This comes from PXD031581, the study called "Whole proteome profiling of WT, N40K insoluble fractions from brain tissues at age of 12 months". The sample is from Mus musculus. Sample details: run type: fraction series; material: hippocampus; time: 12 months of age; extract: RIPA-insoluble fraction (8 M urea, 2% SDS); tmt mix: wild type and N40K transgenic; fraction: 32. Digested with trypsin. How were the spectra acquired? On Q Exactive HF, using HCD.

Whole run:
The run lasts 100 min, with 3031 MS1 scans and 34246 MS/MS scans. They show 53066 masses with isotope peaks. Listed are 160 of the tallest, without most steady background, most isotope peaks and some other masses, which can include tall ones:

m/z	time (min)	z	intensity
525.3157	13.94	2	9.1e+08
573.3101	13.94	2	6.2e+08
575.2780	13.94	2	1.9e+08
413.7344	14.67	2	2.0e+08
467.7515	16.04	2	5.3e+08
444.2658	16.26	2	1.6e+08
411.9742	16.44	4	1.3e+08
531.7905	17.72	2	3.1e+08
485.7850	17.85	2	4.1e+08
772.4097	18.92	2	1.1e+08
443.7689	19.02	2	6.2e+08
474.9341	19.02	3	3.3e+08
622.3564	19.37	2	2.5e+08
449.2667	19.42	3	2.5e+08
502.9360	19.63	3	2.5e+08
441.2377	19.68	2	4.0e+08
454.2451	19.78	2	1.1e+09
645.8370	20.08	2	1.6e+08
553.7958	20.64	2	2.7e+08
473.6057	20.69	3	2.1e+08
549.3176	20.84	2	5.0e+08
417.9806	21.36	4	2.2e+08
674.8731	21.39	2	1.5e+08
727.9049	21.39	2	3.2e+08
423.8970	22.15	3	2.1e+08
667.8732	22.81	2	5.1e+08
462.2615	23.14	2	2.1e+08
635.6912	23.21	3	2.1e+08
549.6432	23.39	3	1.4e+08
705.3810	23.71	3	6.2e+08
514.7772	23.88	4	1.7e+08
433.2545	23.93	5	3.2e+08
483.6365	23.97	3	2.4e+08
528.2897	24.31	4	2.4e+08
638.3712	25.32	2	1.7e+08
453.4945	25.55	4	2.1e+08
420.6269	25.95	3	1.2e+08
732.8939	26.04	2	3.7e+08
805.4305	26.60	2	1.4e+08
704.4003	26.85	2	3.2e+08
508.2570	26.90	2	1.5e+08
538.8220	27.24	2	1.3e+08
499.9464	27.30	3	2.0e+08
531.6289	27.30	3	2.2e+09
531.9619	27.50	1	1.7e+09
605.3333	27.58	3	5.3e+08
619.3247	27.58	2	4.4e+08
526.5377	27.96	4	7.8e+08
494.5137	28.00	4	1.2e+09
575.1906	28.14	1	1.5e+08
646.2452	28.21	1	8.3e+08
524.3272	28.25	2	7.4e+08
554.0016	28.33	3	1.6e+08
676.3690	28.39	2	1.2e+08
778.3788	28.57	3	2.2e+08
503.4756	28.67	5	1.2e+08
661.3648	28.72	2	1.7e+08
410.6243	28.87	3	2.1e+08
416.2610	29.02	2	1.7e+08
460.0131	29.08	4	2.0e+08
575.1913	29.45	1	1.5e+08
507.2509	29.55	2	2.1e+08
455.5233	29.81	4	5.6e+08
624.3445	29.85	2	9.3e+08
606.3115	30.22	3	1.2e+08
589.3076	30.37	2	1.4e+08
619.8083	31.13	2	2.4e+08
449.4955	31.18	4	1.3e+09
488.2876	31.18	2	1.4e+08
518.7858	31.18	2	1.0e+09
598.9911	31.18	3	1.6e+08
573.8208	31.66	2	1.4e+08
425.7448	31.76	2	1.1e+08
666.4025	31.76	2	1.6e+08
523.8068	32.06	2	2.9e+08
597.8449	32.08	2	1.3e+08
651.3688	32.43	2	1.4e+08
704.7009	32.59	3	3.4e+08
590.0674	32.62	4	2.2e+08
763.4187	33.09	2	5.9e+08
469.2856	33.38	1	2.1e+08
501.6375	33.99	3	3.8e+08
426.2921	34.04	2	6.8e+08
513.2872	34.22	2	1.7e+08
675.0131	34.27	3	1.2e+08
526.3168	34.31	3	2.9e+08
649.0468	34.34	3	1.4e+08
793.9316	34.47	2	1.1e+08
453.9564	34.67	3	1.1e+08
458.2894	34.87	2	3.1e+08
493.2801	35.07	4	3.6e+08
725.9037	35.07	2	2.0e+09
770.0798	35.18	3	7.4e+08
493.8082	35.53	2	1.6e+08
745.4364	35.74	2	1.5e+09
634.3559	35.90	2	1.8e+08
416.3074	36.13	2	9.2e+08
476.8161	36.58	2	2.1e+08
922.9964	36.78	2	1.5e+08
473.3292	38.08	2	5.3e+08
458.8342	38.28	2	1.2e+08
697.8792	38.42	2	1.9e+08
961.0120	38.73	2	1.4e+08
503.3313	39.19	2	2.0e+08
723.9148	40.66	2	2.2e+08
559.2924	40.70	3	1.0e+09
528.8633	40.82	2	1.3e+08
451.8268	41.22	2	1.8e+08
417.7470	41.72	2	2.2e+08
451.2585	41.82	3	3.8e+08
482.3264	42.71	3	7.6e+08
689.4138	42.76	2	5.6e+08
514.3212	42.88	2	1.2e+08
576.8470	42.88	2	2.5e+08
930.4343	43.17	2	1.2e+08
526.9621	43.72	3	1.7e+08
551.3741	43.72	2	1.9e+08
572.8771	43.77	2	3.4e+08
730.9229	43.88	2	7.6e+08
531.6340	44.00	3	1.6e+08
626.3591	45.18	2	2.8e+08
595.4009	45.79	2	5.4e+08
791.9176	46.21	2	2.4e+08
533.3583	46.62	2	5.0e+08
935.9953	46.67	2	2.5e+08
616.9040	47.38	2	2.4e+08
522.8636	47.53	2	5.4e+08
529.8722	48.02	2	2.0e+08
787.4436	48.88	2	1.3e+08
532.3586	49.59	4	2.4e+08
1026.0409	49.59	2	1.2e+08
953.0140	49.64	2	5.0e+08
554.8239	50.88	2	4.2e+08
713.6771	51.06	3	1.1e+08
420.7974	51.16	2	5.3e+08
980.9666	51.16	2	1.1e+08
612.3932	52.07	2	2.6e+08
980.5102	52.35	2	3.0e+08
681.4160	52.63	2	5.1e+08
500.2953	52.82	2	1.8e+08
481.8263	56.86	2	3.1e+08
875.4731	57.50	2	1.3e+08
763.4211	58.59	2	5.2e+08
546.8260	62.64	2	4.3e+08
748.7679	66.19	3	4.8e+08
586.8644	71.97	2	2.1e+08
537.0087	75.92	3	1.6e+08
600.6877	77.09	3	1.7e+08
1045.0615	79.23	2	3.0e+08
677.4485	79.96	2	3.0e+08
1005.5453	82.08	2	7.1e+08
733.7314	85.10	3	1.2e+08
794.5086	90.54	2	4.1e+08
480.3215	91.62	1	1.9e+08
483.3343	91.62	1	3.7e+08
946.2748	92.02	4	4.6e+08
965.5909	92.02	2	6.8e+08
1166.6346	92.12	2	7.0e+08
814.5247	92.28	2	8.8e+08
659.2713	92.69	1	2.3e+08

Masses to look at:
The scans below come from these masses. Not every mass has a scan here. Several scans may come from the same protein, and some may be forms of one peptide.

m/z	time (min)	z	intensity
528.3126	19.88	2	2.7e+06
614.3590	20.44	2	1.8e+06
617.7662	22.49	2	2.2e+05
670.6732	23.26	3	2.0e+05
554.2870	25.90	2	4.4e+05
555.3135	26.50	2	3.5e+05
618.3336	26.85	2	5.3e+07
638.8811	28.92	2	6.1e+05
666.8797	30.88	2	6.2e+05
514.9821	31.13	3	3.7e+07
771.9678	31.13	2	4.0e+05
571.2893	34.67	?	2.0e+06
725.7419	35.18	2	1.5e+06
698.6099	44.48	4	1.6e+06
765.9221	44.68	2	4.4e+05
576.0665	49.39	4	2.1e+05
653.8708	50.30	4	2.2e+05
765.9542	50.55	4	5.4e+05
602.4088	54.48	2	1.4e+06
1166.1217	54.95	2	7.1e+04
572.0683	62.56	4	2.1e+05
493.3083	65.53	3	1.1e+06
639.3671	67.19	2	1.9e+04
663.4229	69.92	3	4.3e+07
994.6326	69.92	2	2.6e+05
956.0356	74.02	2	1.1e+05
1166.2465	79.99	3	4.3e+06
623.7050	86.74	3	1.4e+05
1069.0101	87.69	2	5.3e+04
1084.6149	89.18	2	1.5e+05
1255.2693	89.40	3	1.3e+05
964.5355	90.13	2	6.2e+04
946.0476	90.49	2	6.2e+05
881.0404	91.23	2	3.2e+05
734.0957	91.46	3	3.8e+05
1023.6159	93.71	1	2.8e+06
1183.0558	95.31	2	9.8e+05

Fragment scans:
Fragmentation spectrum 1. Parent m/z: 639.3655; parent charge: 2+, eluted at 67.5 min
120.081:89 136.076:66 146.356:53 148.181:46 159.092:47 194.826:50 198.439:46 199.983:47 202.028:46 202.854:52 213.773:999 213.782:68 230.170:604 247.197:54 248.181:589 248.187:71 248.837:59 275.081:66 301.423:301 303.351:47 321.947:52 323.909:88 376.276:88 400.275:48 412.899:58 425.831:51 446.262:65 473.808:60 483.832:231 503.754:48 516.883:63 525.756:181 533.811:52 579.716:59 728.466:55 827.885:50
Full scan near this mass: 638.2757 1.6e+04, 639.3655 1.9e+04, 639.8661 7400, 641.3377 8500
Peptide call: none found

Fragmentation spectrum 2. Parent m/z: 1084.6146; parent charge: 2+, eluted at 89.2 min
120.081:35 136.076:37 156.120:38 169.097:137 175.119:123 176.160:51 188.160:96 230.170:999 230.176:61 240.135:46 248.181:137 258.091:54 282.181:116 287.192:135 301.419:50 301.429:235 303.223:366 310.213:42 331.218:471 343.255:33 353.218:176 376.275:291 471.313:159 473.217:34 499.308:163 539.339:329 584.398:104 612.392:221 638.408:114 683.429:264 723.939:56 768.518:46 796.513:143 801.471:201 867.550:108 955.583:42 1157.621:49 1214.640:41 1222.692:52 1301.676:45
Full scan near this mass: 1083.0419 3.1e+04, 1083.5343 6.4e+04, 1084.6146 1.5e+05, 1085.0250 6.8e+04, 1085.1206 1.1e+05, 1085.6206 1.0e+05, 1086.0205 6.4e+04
Peptide call: [TMT6plex]-TPALALASGPC[Carbamidomethyl]VYVYK[TMT6plex] 99%
Source protein: BBSome complex member BBS1 (Bbs1, Q3V3N7)
Annotation: 136.076: Imm-Y; 169.097: internal PA; 230.170: whole tag; 258.091: internal PC[Carbamidomethyl]; 282.181: internal PAL; 303.223: a1; 331.218: b1; 353.218: internal PALA; 376.275: y1; 471.313: a3; 499.308: b3; 539.339: y2; 584.398: a4; 612.392: b4; 638.408: y3; 683.429: b5; 768.518: a6; 796.513: b6; 801.471: y4; 867.550: b7; 1157.621: y7; 1214.640: y8; 1301.676: y9

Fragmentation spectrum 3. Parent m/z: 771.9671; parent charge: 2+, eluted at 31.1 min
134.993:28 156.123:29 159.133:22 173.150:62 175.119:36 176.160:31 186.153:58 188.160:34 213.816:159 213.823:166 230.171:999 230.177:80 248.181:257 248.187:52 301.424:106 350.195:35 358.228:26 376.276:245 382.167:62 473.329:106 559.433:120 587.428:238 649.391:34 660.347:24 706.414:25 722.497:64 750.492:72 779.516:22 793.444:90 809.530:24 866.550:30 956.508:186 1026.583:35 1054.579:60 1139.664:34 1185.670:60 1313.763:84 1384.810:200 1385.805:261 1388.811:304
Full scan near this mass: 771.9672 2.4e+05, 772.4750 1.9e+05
Peptide call: [TMT6plex]-K[TMT6plex]YSGC[Carbamidomethyl]LK[TMT6plex] 99%
Source protein: Laminin subunit alpha-2 (Lama2, Q60675)
Annotation: 230.171: whole tag; 376.276: y1; 559.433: a1; 587.428: b1; 649.391: y3; 706.414: y4; 722.497: a2; 750.492: b2; 793.444: y5; 809.530: a3; 956.508: y6; 1026.583: a5; 1054.579: b5

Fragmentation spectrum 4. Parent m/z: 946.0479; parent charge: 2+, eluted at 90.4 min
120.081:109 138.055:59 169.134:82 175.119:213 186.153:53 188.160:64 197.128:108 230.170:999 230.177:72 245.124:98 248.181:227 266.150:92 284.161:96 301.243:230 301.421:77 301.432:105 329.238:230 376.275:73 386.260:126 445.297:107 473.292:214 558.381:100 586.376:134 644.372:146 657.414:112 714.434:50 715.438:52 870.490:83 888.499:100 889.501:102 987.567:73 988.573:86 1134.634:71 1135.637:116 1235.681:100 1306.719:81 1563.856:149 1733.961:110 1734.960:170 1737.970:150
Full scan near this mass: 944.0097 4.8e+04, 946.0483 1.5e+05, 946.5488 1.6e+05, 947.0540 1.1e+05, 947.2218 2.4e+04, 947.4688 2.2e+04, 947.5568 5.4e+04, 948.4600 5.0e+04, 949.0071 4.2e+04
Peptide call: [TMT6plex]-VGSLAGSSVFLPVSVSR 99%
Source protein: Metal transporter (Cnnm1, A0A286YDL2)
Annotation: 120.081: Imm-F; 175.119: y1; 230.170: whole tag; 245.124: y2-NH3; 266.150: internal PVS-H2O; 284.161: internal PVS; 301.243: a1; 329.238: b1; 386.260: b2; 445.297: a3; 473.292: b3; 558.381: a4; 586.376: b4; 644.372: y6; 657.414: b5; 714.434: b6; 870.490: b8-H2O; 888.499: b8; 889.501: b8 isotope; 987.567: b9; 988.573: b9 isotope; 1134.634: b10

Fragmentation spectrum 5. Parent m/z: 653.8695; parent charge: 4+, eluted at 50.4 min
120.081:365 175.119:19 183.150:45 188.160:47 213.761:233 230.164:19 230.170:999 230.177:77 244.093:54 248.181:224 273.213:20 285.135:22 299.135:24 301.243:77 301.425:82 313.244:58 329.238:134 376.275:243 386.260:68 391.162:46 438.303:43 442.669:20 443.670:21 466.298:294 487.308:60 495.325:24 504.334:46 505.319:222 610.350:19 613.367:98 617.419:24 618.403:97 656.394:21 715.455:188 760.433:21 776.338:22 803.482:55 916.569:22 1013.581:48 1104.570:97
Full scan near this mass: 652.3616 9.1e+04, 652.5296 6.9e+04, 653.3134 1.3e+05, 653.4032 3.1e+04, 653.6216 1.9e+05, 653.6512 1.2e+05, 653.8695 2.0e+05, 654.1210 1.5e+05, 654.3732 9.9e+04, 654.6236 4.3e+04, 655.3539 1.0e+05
Peptide call: [TMT6plex]-VHFFTQDHK[TMT6plex]PSNPLEK[TMT6plex] with an M+1 precursor 95%
Source protein: Protein phosphatase 1A (Ppm1a, P49443)
Annotation: 120.081: Imm-F; 230.170: whole tag; 244.093: internal QD; 285.135: internal HF; 299.135: internal PSN; 301.243: a1; 329.238: b1; 376.275: y1; 438.303: a2; 466.298: b2; 487.308: y2-H2O; 495.325: internal HK[TMT6plex]; 505.319: y2; 610.350: internal DHK[TMT6plex]; 613.367: b3; 618.403: y3; 656.394: internal K[TMT6plex]PSN; 715.455: y4; 760.433: b4; 1013.581: y7; 1104.570: b7

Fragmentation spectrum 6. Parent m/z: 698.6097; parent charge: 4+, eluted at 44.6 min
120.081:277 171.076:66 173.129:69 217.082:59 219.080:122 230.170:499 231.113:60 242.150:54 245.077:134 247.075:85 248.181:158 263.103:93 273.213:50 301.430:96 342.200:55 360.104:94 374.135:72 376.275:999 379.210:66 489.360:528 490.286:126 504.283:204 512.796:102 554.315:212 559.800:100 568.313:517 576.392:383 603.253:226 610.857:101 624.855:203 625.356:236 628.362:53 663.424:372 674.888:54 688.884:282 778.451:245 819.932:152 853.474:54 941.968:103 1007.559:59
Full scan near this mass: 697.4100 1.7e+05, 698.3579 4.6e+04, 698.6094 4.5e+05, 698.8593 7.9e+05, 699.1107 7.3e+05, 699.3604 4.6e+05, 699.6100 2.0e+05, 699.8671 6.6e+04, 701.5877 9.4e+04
Peptide call: [TMT6plex]-ASTRPQHQIQFDEDMDSSLK[TMT6plex] 99%
Source protein: Small ribosomal subunit protein mS31 (Mrps31, Q61733)
Annotation: 120.081: Imm-F; 217.082: internal DE-CO; 219.080: internal DM-CO; 230.170: whole tag; 242.150: internal QI; 245.077: internal DE; 247.075: internal DM; 263.103: internal FD; 273.213: a1; 360.104: internal DED; 376.275: y1; 379.210: b8^3; 489.360: y2; 504.283: b7^2; 559.800: b8-NH3^2; 568.313: b8^2; 576.392: y3; 624.855: b9^2; 625.356: b9^2 isotope; 628.362: b4-NH3; 663.424: y4; 688.884: b10^2; 778.451: y5; 819.932: b12^2; 853.474: b6-NH3; 941.968: b14^2; 1007.559: b7

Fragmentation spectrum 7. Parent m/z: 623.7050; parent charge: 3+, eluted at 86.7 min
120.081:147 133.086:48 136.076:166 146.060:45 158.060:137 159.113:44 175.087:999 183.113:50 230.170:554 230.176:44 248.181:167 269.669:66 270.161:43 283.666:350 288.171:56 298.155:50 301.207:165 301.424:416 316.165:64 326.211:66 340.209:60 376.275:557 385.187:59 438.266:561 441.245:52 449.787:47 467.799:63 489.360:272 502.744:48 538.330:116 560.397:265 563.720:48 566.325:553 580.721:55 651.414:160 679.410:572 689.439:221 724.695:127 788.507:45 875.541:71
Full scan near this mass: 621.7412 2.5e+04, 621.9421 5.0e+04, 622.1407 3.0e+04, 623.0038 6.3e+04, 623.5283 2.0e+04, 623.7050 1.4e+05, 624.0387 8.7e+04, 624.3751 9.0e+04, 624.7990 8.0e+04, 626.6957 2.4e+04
Peptide call: unknown

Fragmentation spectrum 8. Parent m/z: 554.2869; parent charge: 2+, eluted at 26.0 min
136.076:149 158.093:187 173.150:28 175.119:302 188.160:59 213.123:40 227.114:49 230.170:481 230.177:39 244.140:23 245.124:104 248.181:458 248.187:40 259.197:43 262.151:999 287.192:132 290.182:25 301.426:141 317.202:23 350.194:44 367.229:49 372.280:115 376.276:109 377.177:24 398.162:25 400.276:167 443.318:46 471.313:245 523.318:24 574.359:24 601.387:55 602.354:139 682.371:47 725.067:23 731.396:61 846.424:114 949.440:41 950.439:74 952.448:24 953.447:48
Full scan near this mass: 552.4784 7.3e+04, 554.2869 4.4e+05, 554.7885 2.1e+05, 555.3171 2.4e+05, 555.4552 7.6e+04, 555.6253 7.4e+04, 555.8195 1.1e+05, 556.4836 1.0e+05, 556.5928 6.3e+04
Peptide call: [TMT6plex]-GLAMEDSR 95%
Source protein: Unconventional myosin-X (Myo10, F8VQB6)
Annotation: 158.093: y1-NH3; 175.119: y1; 230.170: whole tag; 244.140: y2-H2O; 245.124: y2-NH3; 259.197: a1; 262.151: y2; 287.192: b1; 372.280: a2; 377.177: y3; 400.276: b2; 443.318: a3; 471.313: b3; 574.359: a4; 602.354: b4; 731.396: b5; 846.424: b6

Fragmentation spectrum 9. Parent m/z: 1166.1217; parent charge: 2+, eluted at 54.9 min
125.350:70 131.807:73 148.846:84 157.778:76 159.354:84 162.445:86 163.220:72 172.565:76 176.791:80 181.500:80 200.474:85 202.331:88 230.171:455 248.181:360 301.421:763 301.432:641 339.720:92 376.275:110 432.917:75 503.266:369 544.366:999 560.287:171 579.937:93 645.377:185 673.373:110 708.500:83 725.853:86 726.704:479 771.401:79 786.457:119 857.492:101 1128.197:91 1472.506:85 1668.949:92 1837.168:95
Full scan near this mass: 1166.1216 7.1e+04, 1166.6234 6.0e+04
Peptide call: [TMT6plex]-SADGIIAENPDTM[Oxidation]GGIPAK[TMT6plex] 90%
Source protein: Phosphatidylinositol 4-phosphate 5-kinase type-1 beta (Pip5k1b, P70181)
Annotation: 230.171: whole tag; 376.275: y1; 503.266: b3; 544.366: y3; 560.287: b4; 645.377: a5; 673.373: b5; 786.457: b6; 857.492: b7

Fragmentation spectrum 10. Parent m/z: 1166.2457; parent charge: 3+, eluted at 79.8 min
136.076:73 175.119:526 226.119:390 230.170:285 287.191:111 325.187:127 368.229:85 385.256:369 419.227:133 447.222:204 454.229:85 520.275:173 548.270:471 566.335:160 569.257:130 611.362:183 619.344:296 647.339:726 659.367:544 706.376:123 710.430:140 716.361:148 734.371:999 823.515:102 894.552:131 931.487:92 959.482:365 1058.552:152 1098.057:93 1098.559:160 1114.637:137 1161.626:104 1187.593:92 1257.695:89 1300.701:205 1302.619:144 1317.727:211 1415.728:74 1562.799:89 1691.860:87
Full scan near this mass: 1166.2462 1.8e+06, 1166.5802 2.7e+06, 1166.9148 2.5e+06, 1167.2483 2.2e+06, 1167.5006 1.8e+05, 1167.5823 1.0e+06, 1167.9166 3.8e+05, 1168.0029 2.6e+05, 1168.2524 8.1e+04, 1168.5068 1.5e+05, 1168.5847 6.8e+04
Peptide call: [TMT6plex]-GC[Carbamidomethyl]TVSPQVEDSEGTIQFDGEGYALVSRPIR 90%
Source protein: Laminin subunit alpha-2 (Lama2, Q60675)
Annotation: 136.076: Imm-Y; 175.119: y1; 226.119: internal PQ; 230.170: whole tag; 287.191: b1; 325.187: internal PQV; 368.229: y3-NH3; 385.256: y3; 419.227: a2; 447.222: b2; 454.229: internal PQVE; 520.275: a3; 548.270: b3; 566.335: y10^2; 569.257: internal PQVED; 611.362: y5-NH3; 619.344: a4; 647.339: b4; 659.367: y12^2; 706.376: a5; 710.430: y6-NH3; 716.361: b5-H2O; 734.371: b5; 823.515: y7-NH3; 894.552: y8-NH3; 931.487: a7; 959.482: b7; 1058.552: b8; 1098.057: y20^2; 1098.559: y20^2 isotope; 1114.637: y10-NH3; 1187.593: b9; 1300.701: y12-NH3; 1302.619: b10; 1317.727: y12; 1415.728: y13-NH3; 1562.799: y14-NH3

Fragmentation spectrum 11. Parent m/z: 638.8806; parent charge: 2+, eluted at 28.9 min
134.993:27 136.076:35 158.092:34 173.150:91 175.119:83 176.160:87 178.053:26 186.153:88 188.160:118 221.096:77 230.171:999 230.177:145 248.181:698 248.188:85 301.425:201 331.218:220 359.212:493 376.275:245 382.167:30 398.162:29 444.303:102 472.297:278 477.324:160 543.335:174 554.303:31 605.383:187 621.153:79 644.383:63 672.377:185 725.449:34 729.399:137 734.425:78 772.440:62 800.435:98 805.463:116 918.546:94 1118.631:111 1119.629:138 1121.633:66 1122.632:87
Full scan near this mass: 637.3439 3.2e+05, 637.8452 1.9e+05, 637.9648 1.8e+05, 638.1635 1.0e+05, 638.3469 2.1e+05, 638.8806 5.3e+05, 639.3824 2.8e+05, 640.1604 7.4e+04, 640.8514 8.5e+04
Peptide call: [TMT6plex]-ELAQ[Deamidated]GATK[TMT6plex] 99%
Source protein: Laminin subunit alpha-2 (Lama2, Q60675)
Annotation: 230.171: whole tag; 331.218: a1; 359.212: b1; 376.275: y1; 444.303: a2; 472.297: b2; 477.324: y2; 543.335: b3; 605.383: y4; 644.383: a4; 672.377: b4; 729.399: b5; 734.425: y5; 772.440: a6; 800.435: b6; 805.463: y6; 918.546: y7

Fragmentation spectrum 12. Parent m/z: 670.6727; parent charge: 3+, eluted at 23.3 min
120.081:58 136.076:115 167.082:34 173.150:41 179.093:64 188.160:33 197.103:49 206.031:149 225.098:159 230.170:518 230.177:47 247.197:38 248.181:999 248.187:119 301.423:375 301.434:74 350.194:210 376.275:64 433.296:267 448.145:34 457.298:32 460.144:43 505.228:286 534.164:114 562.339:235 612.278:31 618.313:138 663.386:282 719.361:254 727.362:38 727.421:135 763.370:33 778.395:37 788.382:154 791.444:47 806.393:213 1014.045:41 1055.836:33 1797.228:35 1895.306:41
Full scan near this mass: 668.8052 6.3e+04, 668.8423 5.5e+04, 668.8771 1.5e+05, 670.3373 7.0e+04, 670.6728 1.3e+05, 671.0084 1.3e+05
Peptide call: [TMT6plex]-C[Carbamidomethyl]DLTSHSSTQTEGK[TMT6plex] with an M+1 precursor 99%
Source protein: Glutamate receptor ionotropic, delta-1 (Grid1, Q61627)
Annotation: 230.170: whole tag; 376.275: y1; 433.296: y2; 505.228: b2; 562.339: y3; 618.313: b3; 663.386: y4; 719.361: b4; 778.395: a5; 788.382: b5-H2O; 791.444: y5; 806.393: b5

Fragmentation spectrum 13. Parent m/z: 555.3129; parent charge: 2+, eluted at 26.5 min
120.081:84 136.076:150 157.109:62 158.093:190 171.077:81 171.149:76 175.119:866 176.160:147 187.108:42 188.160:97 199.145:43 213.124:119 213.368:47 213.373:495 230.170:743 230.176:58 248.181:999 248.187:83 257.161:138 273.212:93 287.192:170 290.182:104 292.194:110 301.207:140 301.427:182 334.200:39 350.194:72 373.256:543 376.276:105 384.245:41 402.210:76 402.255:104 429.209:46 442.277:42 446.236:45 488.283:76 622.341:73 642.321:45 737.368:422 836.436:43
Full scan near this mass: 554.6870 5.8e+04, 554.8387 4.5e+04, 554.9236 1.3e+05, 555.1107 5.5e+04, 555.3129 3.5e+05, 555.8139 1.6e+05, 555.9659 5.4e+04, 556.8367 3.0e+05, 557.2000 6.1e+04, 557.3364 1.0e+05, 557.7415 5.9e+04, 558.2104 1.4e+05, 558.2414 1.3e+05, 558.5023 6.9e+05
Peptide call: [TMT6plex]-ATYGN[Deamidated]VVR 99%
Source protein: Laminin subunit alpha-2 (Lama2, Q60675)
Annotation: 136.076: Imm-Y; 157.109: y1-H2O; 158.093: y1-NH3; 171.149: internal VV-CO; 175.119: y1; 199.145: internal VV; 230.170: whole tag; 257.161: y2-NH3; 273.212: a1; 301.207: b1; 373.256: y3; 384.245: b2-H2O; 402.255: b2; 488.283: y4; 622.341: b4; 737.368: b5; 836.436: b6

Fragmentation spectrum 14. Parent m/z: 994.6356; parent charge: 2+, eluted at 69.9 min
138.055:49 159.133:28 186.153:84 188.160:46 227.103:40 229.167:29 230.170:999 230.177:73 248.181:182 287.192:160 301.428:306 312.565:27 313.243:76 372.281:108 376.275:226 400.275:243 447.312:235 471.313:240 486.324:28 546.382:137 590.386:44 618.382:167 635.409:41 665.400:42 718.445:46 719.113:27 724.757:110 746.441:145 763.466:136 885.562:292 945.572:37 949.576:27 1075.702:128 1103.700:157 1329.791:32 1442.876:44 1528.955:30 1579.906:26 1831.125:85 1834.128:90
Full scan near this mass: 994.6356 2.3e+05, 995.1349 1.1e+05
Peptide call: [TMT6plex]-GIAFQK[TMT6plex]PEIVAK[TMT6plex] 99%
Source protein: Laminin subunit alpha-2 (Lama2, Q60675)
Annotation: 227.103: internal PE; 230.170: whole tag; 287.192: b1; 372.281: a2; 376.275: y1; 400.275: b2; 447.312: y2; 471.313: b3; 486.324: internal QK[TMT6plex]; 546.382: y3; 590.386: a4; 618.382: b4; 665.400: b8^2; 718.445: a5; 746.441: b5; 885.562: y6; 1075.702: a6; 1103.700: b6; 1329.791: b8; 1442.876: b9

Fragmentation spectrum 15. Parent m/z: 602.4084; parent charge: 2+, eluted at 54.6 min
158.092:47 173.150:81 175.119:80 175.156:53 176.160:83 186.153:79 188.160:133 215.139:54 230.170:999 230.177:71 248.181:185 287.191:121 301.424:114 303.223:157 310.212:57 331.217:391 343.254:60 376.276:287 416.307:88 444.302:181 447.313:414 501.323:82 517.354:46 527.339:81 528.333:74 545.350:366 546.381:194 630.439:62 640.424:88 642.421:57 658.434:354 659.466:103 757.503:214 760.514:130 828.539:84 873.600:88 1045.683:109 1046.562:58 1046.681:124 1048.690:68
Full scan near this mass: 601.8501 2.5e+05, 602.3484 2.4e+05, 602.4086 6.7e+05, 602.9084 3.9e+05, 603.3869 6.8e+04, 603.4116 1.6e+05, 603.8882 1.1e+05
Peptide call: [TMT6plex]-TLTLVAK[TMT6plex] 99%
Source protein: Ras GTPase-activating protein 1 (Rasa1, E9PYG6)
Annotation: 215.139: internal LT; 230.170: whole tag; 303.223: a1; 331.217: b1; 376.276: y1; 416.307: a2; 444.302: b2; 447.313: y2; 517.354: a3; 527.339: b3-H2O; 545.350: b3; 546.381: y3; 630.439: a4; 640.424: b4-H2O; 658.434: b4; 659.466: y4; 757.503: b5; 760.514: y5; 828.539: b6; 873.600: y6

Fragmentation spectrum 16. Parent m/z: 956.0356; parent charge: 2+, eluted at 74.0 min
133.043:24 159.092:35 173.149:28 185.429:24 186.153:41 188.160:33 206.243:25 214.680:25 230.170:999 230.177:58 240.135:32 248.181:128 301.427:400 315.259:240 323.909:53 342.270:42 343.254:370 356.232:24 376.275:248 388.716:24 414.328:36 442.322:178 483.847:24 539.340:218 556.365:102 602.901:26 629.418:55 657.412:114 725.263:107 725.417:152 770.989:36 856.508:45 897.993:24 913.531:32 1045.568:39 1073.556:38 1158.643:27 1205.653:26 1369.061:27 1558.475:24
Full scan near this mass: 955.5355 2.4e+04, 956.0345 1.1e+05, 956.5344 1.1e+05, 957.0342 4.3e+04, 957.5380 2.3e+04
Peptide call: [TMT6plex]-IVNTAQGC[Carbamidomethyl]LWYK[TMT6plex] 99%
Source protein: Nardilysin (Nrdc, Q8BHG1)
Annotation: 133.043: Imm-C(cam); 159.092: Imm-W; 230.170: whole tag; 315.259: a1; 343.254: b1; 376.275: y1; 414.328: a2; 442.322: b2; 539.340: y2; 556.365: b3; 629.418: a4; 657.412: b4; 725.417: y3; 856.508: b6; 913.531: b7; 1045.568: a8; 1073.556: b8

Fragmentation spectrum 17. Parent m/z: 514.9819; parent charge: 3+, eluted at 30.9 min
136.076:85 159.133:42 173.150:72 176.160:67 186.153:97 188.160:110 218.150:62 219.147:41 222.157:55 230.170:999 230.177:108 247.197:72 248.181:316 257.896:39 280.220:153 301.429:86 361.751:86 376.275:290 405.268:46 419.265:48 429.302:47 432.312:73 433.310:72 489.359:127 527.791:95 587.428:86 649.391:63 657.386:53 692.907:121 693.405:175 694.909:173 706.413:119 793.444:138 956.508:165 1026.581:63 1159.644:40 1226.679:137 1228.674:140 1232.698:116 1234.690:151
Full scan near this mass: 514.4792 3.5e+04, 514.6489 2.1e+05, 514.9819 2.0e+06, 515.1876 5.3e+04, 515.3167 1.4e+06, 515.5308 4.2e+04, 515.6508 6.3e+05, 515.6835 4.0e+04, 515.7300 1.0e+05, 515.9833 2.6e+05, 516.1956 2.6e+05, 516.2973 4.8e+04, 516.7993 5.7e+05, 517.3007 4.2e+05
Same neutral mass as scan 3, in a different charge state and at about the same time. Shared peaks include that scan's b1, y1, y3, y4, y5 and y6.
Peptide call: [TMT6plex]-K[TMT6plex]YSGC[Carbamidomethyl]LK[TMT6plex] 99%
Source protein: Laminin subunit alpha-2 (Lama2, Q60675)
Annotation: 136.076: Imm-Y; 230.170: whole tag; 376.275: y1; 419.265: b3^2; 489.359: y2; 527.791: b5^2; 587.428: b1; 649.391: y3; 706.413: y4; 793.444: y5; 956.508: y6

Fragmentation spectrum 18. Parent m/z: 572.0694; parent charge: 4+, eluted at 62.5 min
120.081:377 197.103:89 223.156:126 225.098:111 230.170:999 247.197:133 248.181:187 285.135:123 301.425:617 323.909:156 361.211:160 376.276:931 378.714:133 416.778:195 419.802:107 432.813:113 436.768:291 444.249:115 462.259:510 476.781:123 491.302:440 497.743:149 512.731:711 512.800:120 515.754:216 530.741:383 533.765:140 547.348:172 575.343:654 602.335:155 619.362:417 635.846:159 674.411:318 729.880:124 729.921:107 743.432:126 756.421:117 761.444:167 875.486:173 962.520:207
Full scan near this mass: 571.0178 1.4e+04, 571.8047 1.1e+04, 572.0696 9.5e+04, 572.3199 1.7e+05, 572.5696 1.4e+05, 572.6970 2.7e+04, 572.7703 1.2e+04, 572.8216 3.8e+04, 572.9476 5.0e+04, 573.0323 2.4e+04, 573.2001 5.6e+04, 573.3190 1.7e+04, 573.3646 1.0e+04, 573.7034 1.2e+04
Peptide call: [TMT6plex]-MTLVSNSHLGLFHQDK[TMT6plex] 99%
Source protein: Pleckstrin homology domain containing, family G (with RhoGef domain) member 1 (Plekhg1, A0A5F8MPP0)
Annotation: 120.081: Imm-F; 197.103: internal SH-CO; 225.098: internal SH; 230.170: whole tag; 285.135: internal FH; 361.211: b1; 376.276: y1; 378.714: y4^2; 444.249: b2-H2O; 462.259: b2; 491.302: y2; 547.348: a3; 575.343: b3; 602.335: y3-NH3; 619.362: y3; 674.411: b4; 743.432: b5-H2O; 756.421: y4; 761.444: b5; 875.486: b6; 962.520: b7

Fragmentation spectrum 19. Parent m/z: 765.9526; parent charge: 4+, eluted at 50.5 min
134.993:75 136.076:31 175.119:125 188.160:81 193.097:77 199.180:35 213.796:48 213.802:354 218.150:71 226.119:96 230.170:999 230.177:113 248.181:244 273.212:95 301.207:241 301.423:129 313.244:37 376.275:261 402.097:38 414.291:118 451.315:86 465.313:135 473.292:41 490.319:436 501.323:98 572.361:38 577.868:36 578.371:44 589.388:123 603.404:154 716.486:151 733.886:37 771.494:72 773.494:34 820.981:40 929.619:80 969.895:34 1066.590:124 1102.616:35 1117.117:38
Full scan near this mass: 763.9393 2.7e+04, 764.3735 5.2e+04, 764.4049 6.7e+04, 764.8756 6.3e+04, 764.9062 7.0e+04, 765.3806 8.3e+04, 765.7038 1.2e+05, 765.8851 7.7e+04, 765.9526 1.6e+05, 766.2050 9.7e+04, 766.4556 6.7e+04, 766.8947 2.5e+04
Peptide call: [TMT6plex]-AISAK[TMT6plex]PQPYSRPQSSSSILINK[TMT6plex] with an M+1 precursor 85%
Source protein: Pleckstrin homology domain containing, family G (with RhoGef domain) member 1 (Plekhg1, A0A5F8MPP0)
Annotation: 136.076: Imm-Y; 230.170: whole tag; 273.212: a1; 301.207: b1; 376.275: y1; 414.291: b2; 465.313: b5^2; 473.292: y2-NH3; 490.319: y2; 501.323: b3; 572.361: b4; 577.868: b7^2; 578.371: b7^2 isotope; 603.404: y3; 716.486: y4; 820.981: b11-NH3^2; 929.619: b5

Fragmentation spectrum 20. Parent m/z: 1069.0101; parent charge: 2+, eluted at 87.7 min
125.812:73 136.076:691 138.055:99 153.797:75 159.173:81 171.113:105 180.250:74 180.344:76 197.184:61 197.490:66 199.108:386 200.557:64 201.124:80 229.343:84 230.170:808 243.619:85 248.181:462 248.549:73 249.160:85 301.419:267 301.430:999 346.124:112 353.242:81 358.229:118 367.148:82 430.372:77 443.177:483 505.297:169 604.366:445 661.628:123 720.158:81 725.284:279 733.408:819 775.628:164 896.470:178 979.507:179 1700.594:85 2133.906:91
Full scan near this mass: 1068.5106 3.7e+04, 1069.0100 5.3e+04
Peptide call: [TMT6plex]-QFVEYTC[Carbamidomethyl]PTEDIYLE with an M+1 precursor 80%
Source protein: C-Jun-amino-terminal kinase-interacting protein 1 (Mapk8ip1, Q9WVI9), if the peptide is right
Annotation: 136.076: Imm-Y; 230.170: whole tag; 346.124: internal TED; 358.229: b1; 443.177: internal PTED; 505.297: b2; 604.366: b3; 733.408: b4; 896.470: b5; 979.507: b6-H2O

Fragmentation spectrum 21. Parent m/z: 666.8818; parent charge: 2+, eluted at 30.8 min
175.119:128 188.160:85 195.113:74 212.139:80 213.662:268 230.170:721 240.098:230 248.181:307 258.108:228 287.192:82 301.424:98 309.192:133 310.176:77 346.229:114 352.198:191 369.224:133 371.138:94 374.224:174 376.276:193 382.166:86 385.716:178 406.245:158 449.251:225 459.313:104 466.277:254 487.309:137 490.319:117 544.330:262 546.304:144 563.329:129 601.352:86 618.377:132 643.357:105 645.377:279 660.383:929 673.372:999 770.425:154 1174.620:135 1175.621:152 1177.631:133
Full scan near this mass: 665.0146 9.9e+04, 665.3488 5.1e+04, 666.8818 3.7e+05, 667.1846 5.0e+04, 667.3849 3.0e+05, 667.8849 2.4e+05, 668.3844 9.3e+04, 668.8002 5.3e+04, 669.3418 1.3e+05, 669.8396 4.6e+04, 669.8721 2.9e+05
Peptide call: [TMT6plex]-GSLGEPPPPPR 99%
Source protein: C-Jun-amino-terminal kinase-interacting protein 1 (Mapk8ip1, Q9WVI9)
Annotation: 175.119: y1; 195.113: internal PP; 230.170: whole tag; 287.192: b1; 346.229: a2; 352.198: y3-NH3; 369.224: y3; 374.224: b2; 449.251: y4-NH3; 459.313: a3; 466.277: y4; 487.309: b3; 544.330: b4; 546.304: y5-NH3; 563.329: y5; 643.357: y6-NH3; 645.377: a5; 660.383: y6; 673.372: b5; 770.425: b6

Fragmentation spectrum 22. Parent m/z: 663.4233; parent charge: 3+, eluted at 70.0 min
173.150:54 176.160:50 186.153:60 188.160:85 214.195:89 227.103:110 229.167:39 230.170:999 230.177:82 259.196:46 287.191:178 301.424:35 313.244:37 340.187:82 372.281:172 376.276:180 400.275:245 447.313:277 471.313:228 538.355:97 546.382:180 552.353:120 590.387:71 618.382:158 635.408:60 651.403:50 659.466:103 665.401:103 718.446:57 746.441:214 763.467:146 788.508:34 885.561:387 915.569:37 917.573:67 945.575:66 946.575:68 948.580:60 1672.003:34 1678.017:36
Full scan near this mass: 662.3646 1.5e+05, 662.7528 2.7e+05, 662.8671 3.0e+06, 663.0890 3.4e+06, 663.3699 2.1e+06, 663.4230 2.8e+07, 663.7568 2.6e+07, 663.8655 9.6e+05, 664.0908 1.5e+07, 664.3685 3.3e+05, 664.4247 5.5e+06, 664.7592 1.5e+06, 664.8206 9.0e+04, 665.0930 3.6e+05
Same neutral mass as scan 14, in a different charge state and at about the same time. Shared peaks include that scan's b3, b4, b5, b8^2, y1, y2, y3 and y6.
Peptide call: [TMT6plex]-GIAFQK[TMT6plex]PEIVAK[TMT6plex] 99%
Source protein: Laminin subunit alpha-2 (Lama2, Q60675)
Annotation: 227.103: internal PE; 230.170: whole tag; 259.196: a1; 287.191: b1; 340.187: internal PEI; 372.281: a2; 376.276: y1; 400.275: b2; 447.313: y2; 471.313: b3; 546.382: y3; 552.353: b6^2; 590.387: a4; 618.382: b4; 659.466: y4; 665.401: b8^2; 718.446: a5; 746.441: b5; 788.508: y5; 885.561: y6

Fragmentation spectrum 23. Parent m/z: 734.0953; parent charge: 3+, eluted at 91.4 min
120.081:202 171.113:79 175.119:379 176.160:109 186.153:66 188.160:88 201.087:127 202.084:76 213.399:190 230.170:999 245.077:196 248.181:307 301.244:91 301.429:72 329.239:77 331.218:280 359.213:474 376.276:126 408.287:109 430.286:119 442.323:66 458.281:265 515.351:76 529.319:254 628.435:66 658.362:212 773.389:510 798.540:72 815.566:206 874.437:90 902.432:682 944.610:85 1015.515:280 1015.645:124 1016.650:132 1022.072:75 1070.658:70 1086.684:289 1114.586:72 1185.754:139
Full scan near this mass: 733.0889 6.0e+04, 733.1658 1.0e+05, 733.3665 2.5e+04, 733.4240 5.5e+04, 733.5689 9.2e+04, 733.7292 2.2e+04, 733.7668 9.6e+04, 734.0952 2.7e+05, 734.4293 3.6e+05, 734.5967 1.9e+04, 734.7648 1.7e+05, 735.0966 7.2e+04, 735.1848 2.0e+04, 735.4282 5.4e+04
Peptide call: [TMT6plex]-EVAEDELVAAEGLLK[TMT6plex]R 99%
Source protein: Laminin subunit alpha-2 (Lama2, Q60675)
Annotation: 171.113: internal VA; 175.119: y1; 201.087: internal AE; 230.170: whole tag; 245.077: internal ED; 331.218: a1; 359.213: b1; 408.287: y5^2; 430.286: a2; 458.281: b2; 515.351: y2-NH3; 529.319: b3; 628.435: y3-NH3; 658.362: b4; 773.389: b5; 798.540: y5-NH3; 815.566: y5; 874.437: a6; 902.432: b6; 944.610: y6; 1015.515: b7; 1015.645: y7; 1016.650: y7 isotope; 1086.684: y8; 1114.586: b8; 1185.754: y9

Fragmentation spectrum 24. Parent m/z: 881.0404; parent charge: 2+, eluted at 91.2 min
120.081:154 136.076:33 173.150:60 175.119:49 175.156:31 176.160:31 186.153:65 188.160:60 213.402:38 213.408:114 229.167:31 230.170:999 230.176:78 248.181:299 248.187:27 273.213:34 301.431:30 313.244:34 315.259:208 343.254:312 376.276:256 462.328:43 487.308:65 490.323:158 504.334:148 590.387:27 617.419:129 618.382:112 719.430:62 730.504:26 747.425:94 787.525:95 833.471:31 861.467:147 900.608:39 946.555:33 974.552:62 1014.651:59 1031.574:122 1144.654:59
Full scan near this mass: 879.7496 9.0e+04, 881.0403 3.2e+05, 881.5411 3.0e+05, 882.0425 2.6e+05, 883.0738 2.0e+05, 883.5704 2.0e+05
Peptide call: [TMT6plex]-LFQENLGLLQK[TMT6plex] 99%
Source protein: Pleckstrin homology domain-containing family M member 2 (Plekhm2, Q80TQ5)
Annotation: 120.081: Imm-F; 230.170: whole tag; 315.259: a1; 343.254: b1; 376.276: y1; 462.328: a2; 487.308: y2-NH3; 490.323: b2; 504.334: y2; 590.387: a3; 617.419: y3; 618.382: b3; 719.430: a4; 730.504: y4; 747.425: b4; 787.525: y5; 833.471: a5; 861.467: b5; 900.608: y6; 946.555: a6; 974.552: b6; 1014.651: y7; 1031.574: b7; 1144.654: b8

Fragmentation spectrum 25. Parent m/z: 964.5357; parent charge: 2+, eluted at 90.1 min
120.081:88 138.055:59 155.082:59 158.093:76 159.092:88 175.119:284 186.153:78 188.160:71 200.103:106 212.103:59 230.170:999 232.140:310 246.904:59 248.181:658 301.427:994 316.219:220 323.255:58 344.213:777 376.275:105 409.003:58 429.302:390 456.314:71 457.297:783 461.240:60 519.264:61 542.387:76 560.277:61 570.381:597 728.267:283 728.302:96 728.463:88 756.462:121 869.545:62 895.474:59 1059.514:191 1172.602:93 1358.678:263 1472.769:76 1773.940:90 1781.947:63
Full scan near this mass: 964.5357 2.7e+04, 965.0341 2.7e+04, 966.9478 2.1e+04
Peptide call: [TMT6plex]-NLLWINSVAQQAEGR 99%
Source protein: Serine/threonine-protein kinase SMG1 (Smg1, Q8BKX6)
Annotation: 158.093: y1-NH3; 159.092: Imm-W; 175.119: y1; 200.103: internal AQ; 230.170: whole tag; 232.140: y2; 316.219: a1; 344.213: b1; 429.302: a2; 457.297: b2; 542.387: a3; 560.277: y5; 570.381: b3; 728.463: a4; 756.462: b4; 869.545: b5; 1059.514: y10; 1172.602: y11; 1358.678: y12

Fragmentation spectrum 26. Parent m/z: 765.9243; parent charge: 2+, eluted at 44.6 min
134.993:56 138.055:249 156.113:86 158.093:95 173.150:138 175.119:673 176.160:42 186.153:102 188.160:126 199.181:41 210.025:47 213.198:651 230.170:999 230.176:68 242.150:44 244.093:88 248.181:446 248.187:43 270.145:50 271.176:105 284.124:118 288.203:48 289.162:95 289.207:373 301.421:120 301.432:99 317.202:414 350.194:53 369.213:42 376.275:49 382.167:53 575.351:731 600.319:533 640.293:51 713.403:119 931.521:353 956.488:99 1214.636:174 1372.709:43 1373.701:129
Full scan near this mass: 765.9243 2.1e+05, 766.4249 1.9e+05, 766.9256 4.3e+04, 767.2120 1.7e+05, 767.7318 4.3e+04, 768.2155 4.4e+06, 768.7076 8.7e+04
Peptide call: [TMT6plex]-SPADIQDSSIIR 99%
Source protein: Rho-related BTB domain-containing protein 3 (Rhobtb3, Q9CTN4)
Annotation: 158.093: y1-NH3; 175.119: y1; 230.170: whole tag; 242.150: internal IQ; 244.093: internal QD; 271.176: y2-NH3; 284.124: internal PAD; 288.203: y2; 289.207: a1; 317.202: b1; 575.351: y5; 600.319: b4; 640.293: internal PADIQD; 713.403: b5; 931.521: y8; 956.488: b7; 1214.636: y11

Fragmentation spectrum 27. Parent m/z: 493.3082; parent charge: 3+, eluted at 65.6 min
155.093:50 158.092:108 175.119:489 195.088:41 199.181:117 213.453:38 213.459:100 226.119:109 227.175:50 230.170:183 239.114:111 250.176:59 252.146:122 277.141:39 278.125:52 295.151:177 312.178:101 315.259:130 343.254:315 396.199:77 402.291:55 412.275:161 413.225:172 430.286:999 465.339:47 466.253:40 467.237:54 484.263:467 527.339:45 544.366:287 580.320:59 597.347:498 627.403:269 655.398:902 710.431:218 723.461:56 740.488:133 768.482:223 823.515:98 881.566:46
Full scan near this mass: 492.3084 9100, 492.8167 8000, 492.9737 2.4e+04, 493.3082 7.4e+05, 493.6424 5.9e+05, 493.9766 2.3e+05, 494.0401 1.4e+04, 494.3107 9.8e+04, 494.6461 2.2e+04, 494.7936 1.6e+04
Peptide call: [TMT6plex]-ISPQLLLATHR 99%
Source protein: Metal transporter (Cnnm1, A0A286YDL2)
Annotation: 158.092: y1-NH3; 175.119: y1; 199.181: internal LL-CO; 226.119: internal PQ; 227.175: internal LL; 230.170: whole tag; 239.114: internal TH; 295.151: y2-NH3; 312.178: y2; 315.259: a1; 343.254: b1; 396.199: y3-NH3; 402.291: a2; 412.275: b2-H2O; 413.225: y3; 430.286: b2; 466.253: y4-H2O; 467.237: y4-NH3; 484.263: y4; 527.339: b3; 580.320: y5-NH3; 597.347: y5; 627.403: a4; 655.398: b4; 710.431: y6; 740.488: a5; 768.482: b5; 823.515: y7; 881.566: b6

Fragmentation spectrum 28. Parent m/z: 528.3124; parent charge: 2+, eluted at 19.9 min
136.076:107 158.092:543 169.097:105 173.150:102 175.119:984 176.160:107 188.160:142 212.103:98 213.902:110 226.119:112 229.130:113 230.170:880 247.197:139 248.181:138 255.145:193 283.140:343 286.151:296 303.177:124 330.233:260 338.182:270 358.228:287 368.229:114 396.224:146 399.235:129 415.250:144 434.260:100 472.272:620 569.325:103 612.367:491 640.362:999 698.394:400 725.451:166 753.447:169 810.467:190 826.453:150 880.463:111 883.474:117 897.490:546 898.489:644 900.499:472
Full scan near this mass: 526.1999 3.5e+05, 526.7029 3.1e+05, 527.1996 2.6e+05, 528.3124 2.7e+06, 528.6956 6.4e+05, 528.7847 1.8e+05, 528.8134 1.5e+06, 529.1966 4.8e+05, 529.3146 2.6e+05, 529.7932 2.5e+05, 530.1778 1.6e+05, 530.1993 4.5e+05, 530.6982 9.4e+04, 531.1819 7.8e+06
Peptide call: [TMT6plex]-QGGPAIGAR 99%
Source protein: Pleckstrin homology domain containing, family G (with RhoGef domain) member 1 (Plekhg1, A0A5F8MPP0)
Annotation: 158.092: y1-NH3; 169.097: internal PA; 175.119: y1; 212.103: internal GGP; 226.119: internal GPA; 229.130: y2-NH3; 230.170: whole tag; 283.140: internal GGPA; 286.151: y3-NH3; 303.177: y3; 330.233: a1; 358.228: b1; 399.235: y4-NH3; 415.250: b2; 472.272: b3; 569.325: b4; 612.367: a5; 640.362: b5; 698.394: y8; 725.451: a6; 753.447: b6; 810.467: b7

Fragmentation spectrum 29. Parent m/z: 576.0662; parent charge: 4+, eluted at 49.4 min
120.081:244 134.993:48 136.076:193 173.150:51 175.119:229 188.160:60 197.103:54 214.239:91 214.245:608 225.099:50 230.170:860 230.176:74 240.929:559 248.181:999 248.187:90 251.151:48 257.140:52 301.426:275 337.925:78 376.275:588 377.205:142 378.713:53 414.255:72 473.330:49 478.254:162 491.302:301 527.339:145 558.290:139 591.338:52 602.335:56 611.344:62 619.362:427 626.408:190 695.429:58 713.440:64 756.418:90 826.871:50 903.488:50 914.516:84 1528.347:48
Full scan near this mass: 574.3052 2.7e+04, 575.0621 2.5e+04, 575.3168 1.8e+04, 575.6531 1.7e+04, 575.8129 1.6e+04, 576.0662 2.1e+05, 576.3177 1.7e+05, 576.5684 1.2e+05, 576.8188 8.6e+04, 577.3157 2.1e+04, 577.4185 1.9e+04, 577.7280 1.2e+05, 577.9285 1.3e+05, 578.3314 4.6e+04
Relative to scan 18, the neutral mass is about 15.99 Da heavier. The peaks in common include that scan's y1, y2, y3, y4 and y4^2. Shifted by that mass: scan 18's b1 to 377.205, b2 to 478.254, b3 to 591.338.
Peptide call: [TMT6plex]-M[Oxidation]TLVSNSHLGLFHQDK[TMT6plex] 99%
Source protein: Pleckstrin homology domain containing, family G (with RhoGef domain) member 1 (Plekhg1, A0A5F8MPP0)
Annotation: 120.081: Imm-F; 230.170: whole tag; 376.275: y1; 377.205: b1; 378.713: y4^2; 414.255: b2-CH4SO; 478.254: b2; 491.302: y2; 527.339: b3-CH4SO; 558.290: b8^2; 591.338: b3; 602.335: y3-NH3; 619.362: y3; 626.408: b4-CH4SO; 713.440: b5-CH4SO; 756.418: y4; 903.488: y5; 914.516: b7-CH4SO

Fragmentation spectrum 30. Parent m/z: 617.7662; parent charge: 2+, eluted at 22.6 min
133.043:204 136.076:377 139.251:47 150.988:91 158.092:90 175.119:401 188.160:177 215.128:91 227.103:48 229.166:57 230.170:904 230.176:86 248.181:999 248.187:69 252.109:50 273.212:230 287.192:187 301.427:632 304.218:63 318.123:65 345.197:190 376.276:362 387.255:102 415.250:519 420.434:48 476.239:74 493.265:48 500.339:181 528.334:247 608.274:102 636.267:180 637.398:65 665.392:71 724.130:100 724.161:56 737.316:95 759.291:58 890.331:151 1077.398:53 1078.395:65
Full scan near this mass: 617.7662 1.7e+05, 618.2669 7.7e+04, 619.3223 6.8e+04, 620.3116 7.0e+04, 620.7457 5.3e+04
Peptide call: [TMT6plex]-DMC[Carbamidomethyl]TYC[Carbamidomethyl]R 98%
Source protein: Sciellin (Scel, Q9EQG3)
Annotation: 133.043: Imm-C(cam); 136.076: Imm-Y; 158.092: y1-NH3; 175.119: y1; 230.170: whole tag; 318.123: y2-NH3; 345.197: b1; 476.239: b2; 608.274: a3; 636.267: b3; 737.316: b4; 759.291: y5; 890.331: y6

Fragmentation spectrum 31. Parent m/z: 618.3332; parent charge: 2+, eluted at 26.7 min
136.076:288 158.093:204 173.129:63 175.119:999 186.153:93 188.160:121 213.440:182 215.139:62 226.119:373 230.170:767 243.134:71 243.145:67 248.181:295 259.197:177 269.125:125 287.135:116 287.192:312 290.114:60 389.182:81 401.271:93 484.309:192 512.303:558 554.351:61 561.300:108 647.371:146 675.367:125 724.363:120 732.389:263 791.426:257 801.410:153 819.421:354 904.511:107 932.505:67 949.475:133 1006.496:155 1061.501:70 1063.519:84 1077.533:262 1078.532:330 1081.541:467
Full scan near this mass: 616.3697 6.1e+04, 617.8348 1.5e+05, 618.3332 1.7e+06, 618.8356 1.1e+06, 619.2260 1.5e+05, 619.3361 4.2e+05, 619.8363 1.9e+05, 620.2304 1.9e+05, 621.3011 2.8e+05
Peptide call: [TMT6plex]-GPQYGSLER 99%
Source protein: Protein kinase C and casein kinase substrate in neurons protein 1 (Pacsin1, Q61644)
Annotation: 136.076: Imm-Y; 158.093: y1-NH3; 175.119: y1; 215.139: internal LE-CO; 226.119: internal PQ; 230.170: whole tag; 243.134: internal LE; 259.197: a1; 287.135: y2-NH3; 287.192: b1; 389.182: internal PQY; 484.309: a3; 512.303: b3; 561.300: y5; 647.371: a4; 675.367: b4; 724.363: y6; 732.389: b5; 791.426: a6; 801.410: b6-H2O; 819.421: b6; 904.511: a7; 932.505: b7; 949.475: y8

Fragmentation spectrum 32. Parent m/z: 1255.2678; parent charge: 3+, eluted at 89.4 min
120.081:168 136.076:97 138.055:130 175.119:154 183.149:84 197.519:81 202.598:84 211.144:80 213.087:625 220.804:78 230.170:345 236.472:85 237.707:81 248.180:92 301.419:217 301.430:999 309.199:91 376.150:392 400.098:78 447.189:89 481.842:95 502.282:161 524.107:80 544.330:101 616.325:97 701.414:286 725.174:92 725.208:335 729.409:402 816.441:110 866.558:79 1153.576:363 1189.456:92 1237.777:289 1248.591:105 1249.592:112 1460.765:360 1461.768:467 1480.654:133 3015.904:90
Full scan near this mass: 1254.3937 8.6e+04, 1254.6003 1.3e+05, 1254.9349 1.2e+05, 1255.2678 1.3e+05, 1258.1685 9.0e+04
Peptide call: [TMT6plex]-SGQGGISTESDC[Carbamidomethyl]AFEPDYAVPPLPVSEGMQHIR with an M+3 precursor 90%
Source protein: Tetratricopeptide repeat, ankyrin repeat and coiled-coil containing 2 (Tanc2, A0A140LJD2)
Annotation: 120.081: Imm-F; 136.076: Imm-Y; 175.119: y1; 230.170: whole tag; 376.150: internal PDY; 447.189: internal PDYA; 502.282: b3; 616.325: b5; 701.414: a6; 729.409: b6; 816.441: b7; 1153.576: y10; 1248.591: b11; 1249.592: b11 isotope; 1460.765: y13; 1461.768: y13 isotope

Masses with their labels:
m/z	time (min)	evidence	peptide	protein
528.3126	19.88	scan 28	[TMT6plex]-QGGPAIGAR	Plekhg1
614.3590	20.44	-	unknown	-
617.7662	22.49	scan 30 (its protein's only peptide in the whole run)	[TMT6plex]-DMC[Carbamidomethyl]TYC[Carbamidomethyl]R	Scel (rests on one peptide)
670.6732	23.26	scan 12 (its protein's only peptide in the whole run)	[TMT6plex]-C[Carbamidomethyl]DLTSHSSTQTEGK[TMT6plex] with an M+1 precursor	Grid1 (rests on one peptide)
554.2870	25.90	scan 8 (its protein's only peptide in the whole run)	[TMT6plex]-GLAMEDSR	Myo10 (rests on one peptide)
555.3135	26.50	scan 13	[TMT6plex]-ATYGN[Deamidated]VVR	Lama2
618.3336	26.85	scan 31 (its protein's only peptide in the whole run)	[TMT6plex]-GPQYGSLER	Pacsin1 (rests on one peptide)
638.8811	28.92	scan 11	[TMT6plex]-ELAQ[Deamidated]GATK[TMT6plex]	Lama2
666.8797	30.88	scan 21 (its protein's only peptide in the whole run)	[TMT6plex]-GSLGEPPPPPR	Mapk8ip1 (rests on one peptide)
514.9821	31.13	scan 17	[TMT6plex]-K[TMT6plex]YSGC[Carbamidomethyl]LK[TMT6plex]	Lama2
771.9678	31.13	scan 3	[TMT6plex]-K[TMT6plex]YSGC[Carbamidomethyl]LK[TMT6plex]	Lama2
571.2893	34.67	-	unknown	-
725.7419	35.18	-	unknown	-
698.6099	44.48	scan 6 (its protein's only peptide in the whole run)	[TMT6plex]-ASTRPQHQIQFDEDMDSSLK[TMT6plex]	Mrps31 (rests on one peptide)
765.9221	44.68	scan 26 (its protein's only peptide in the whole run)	[TMT6plex]-SPADIQDSSIIR	Rhobtb3 (rests on one peptide)
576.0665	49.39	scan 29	[TMT6plex]-M[Oxidation]TLVSNSHLGLFHQDK[TMT6plex]	Plekhg1
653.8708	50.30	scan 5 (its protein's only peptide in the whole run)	[TMT6plex]-VHFFTQDHK[TMT6plex]PSNPLEK[TMT6plex] with an M+1 precursor	Ppm1a (rests on one peptide)
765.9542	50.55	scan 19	[TMT6plex]-AISAK[TMT6plex]PQPYSRPQSSSSILINK[TMT6plex] with an M+1 precursor	Plekhg1
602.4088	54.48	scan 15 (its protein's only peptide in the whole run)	[TMT6plex]-TLTLVAK[TMT6plex]	Rasa1 (rests on one peptide)
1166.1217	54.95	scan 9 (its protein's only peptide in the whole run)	[TMT6plex]-SADGIIAENPDTM[Oxidation]GGIPAK[TMT6plex]	Pip5k1b (rests on one peptide)
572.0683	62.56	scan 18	[TMT6plex]-MTLVSNSHLGLFHQDK[TMT6plex]	Plekhg1
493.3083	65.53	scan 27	[TMT6plex]-ISPQLLLATHR	Cnnm1
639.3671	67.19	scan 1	unknown	-
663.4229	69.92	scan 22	[TMT6plex]-GIAFQK[TMT6plex]PEIVAK[TMT6plex]	Lama2
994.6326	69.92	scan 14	[TMT6plex]-GIAFQK[TMT6plex]PEIVAK[TMT6plex]	Lama2
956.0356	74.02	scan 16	[TMT6plex]-IVNTAQGC[Carbamidomethyl]LWYK[TMT6plex]	Nrdc
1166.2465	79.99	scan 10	[TMT6plex]-GC[Carbamidomethyl]TVSPQVEDSEGTIQFDGEGYALVSRPIR	Lama2
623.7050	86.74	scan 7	unknown	-
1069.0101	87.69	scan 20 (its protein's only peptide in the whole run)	[TMT6plex]-QFVEYTC[Carbamidomethyl]PTEDIYLE with an M+1 precursor (uncertain)	Mapk8ip1, if the peptide is right (rests on one peptide)
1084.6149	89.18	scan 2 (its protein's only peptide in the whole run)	[TMT6plex]-TPALALASGPC[Carbamidomethyl]VYVYK[TMT6plex]	Bbs1 (rests on one peptide)
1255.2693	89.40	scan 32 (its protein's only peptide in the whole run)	[TMT6plex]-SGQGGISTESDC[Carbamidomethyl]AFEPDYAVPPLPVSEGMQHIR with an M+3 precursor	Tanc2 (rests on one peptide)
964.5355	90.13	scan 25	[TMT6plex]-NLLWINSVAQQAEGR	Smg1
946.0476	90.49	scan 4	[TMT6plex]-VGSLAGSSVFLPVSVSR	Cnnm1
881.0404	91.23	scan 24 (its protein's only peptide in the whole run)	[TMT6plex]-LFQENLGLLQK[TMT6plex]	Plekhm2 (rests on one peptide)
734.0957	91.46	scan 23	[TMT6plex]-EVAEDELVAAEGLLK[TMT6plex]R	Lama2
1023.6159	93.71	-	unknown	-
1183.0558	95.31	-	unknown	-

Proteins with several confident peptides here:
- Scans 3, 10, 11, 13, 14, 17, 22 and 23: 6 peptides of Laminin subunit alpha-2 (Lama2, Q60675). These scans cover residues 1205-1216, 1339-1346, 1734-1749, 1943-1950, 2323-2352 and 2487-2493 of its 3118 residues.
- Scans 4 and 27: 2 peptides of Metal transporter (Cnnm1, A0A286YDL2). These scans cover residues 605-615 and 716-732 of its 972 residues.
- Scans 18, 19, 28 and 29: 3 peptides of Pleckstrin homology domain containing, family G (with RhoGef domain) member 1 (Plekhg1, A0A5F8MPP0). These scans cover residues 107-122, 1110-1118 and 1256-1277 of its 1465 residues.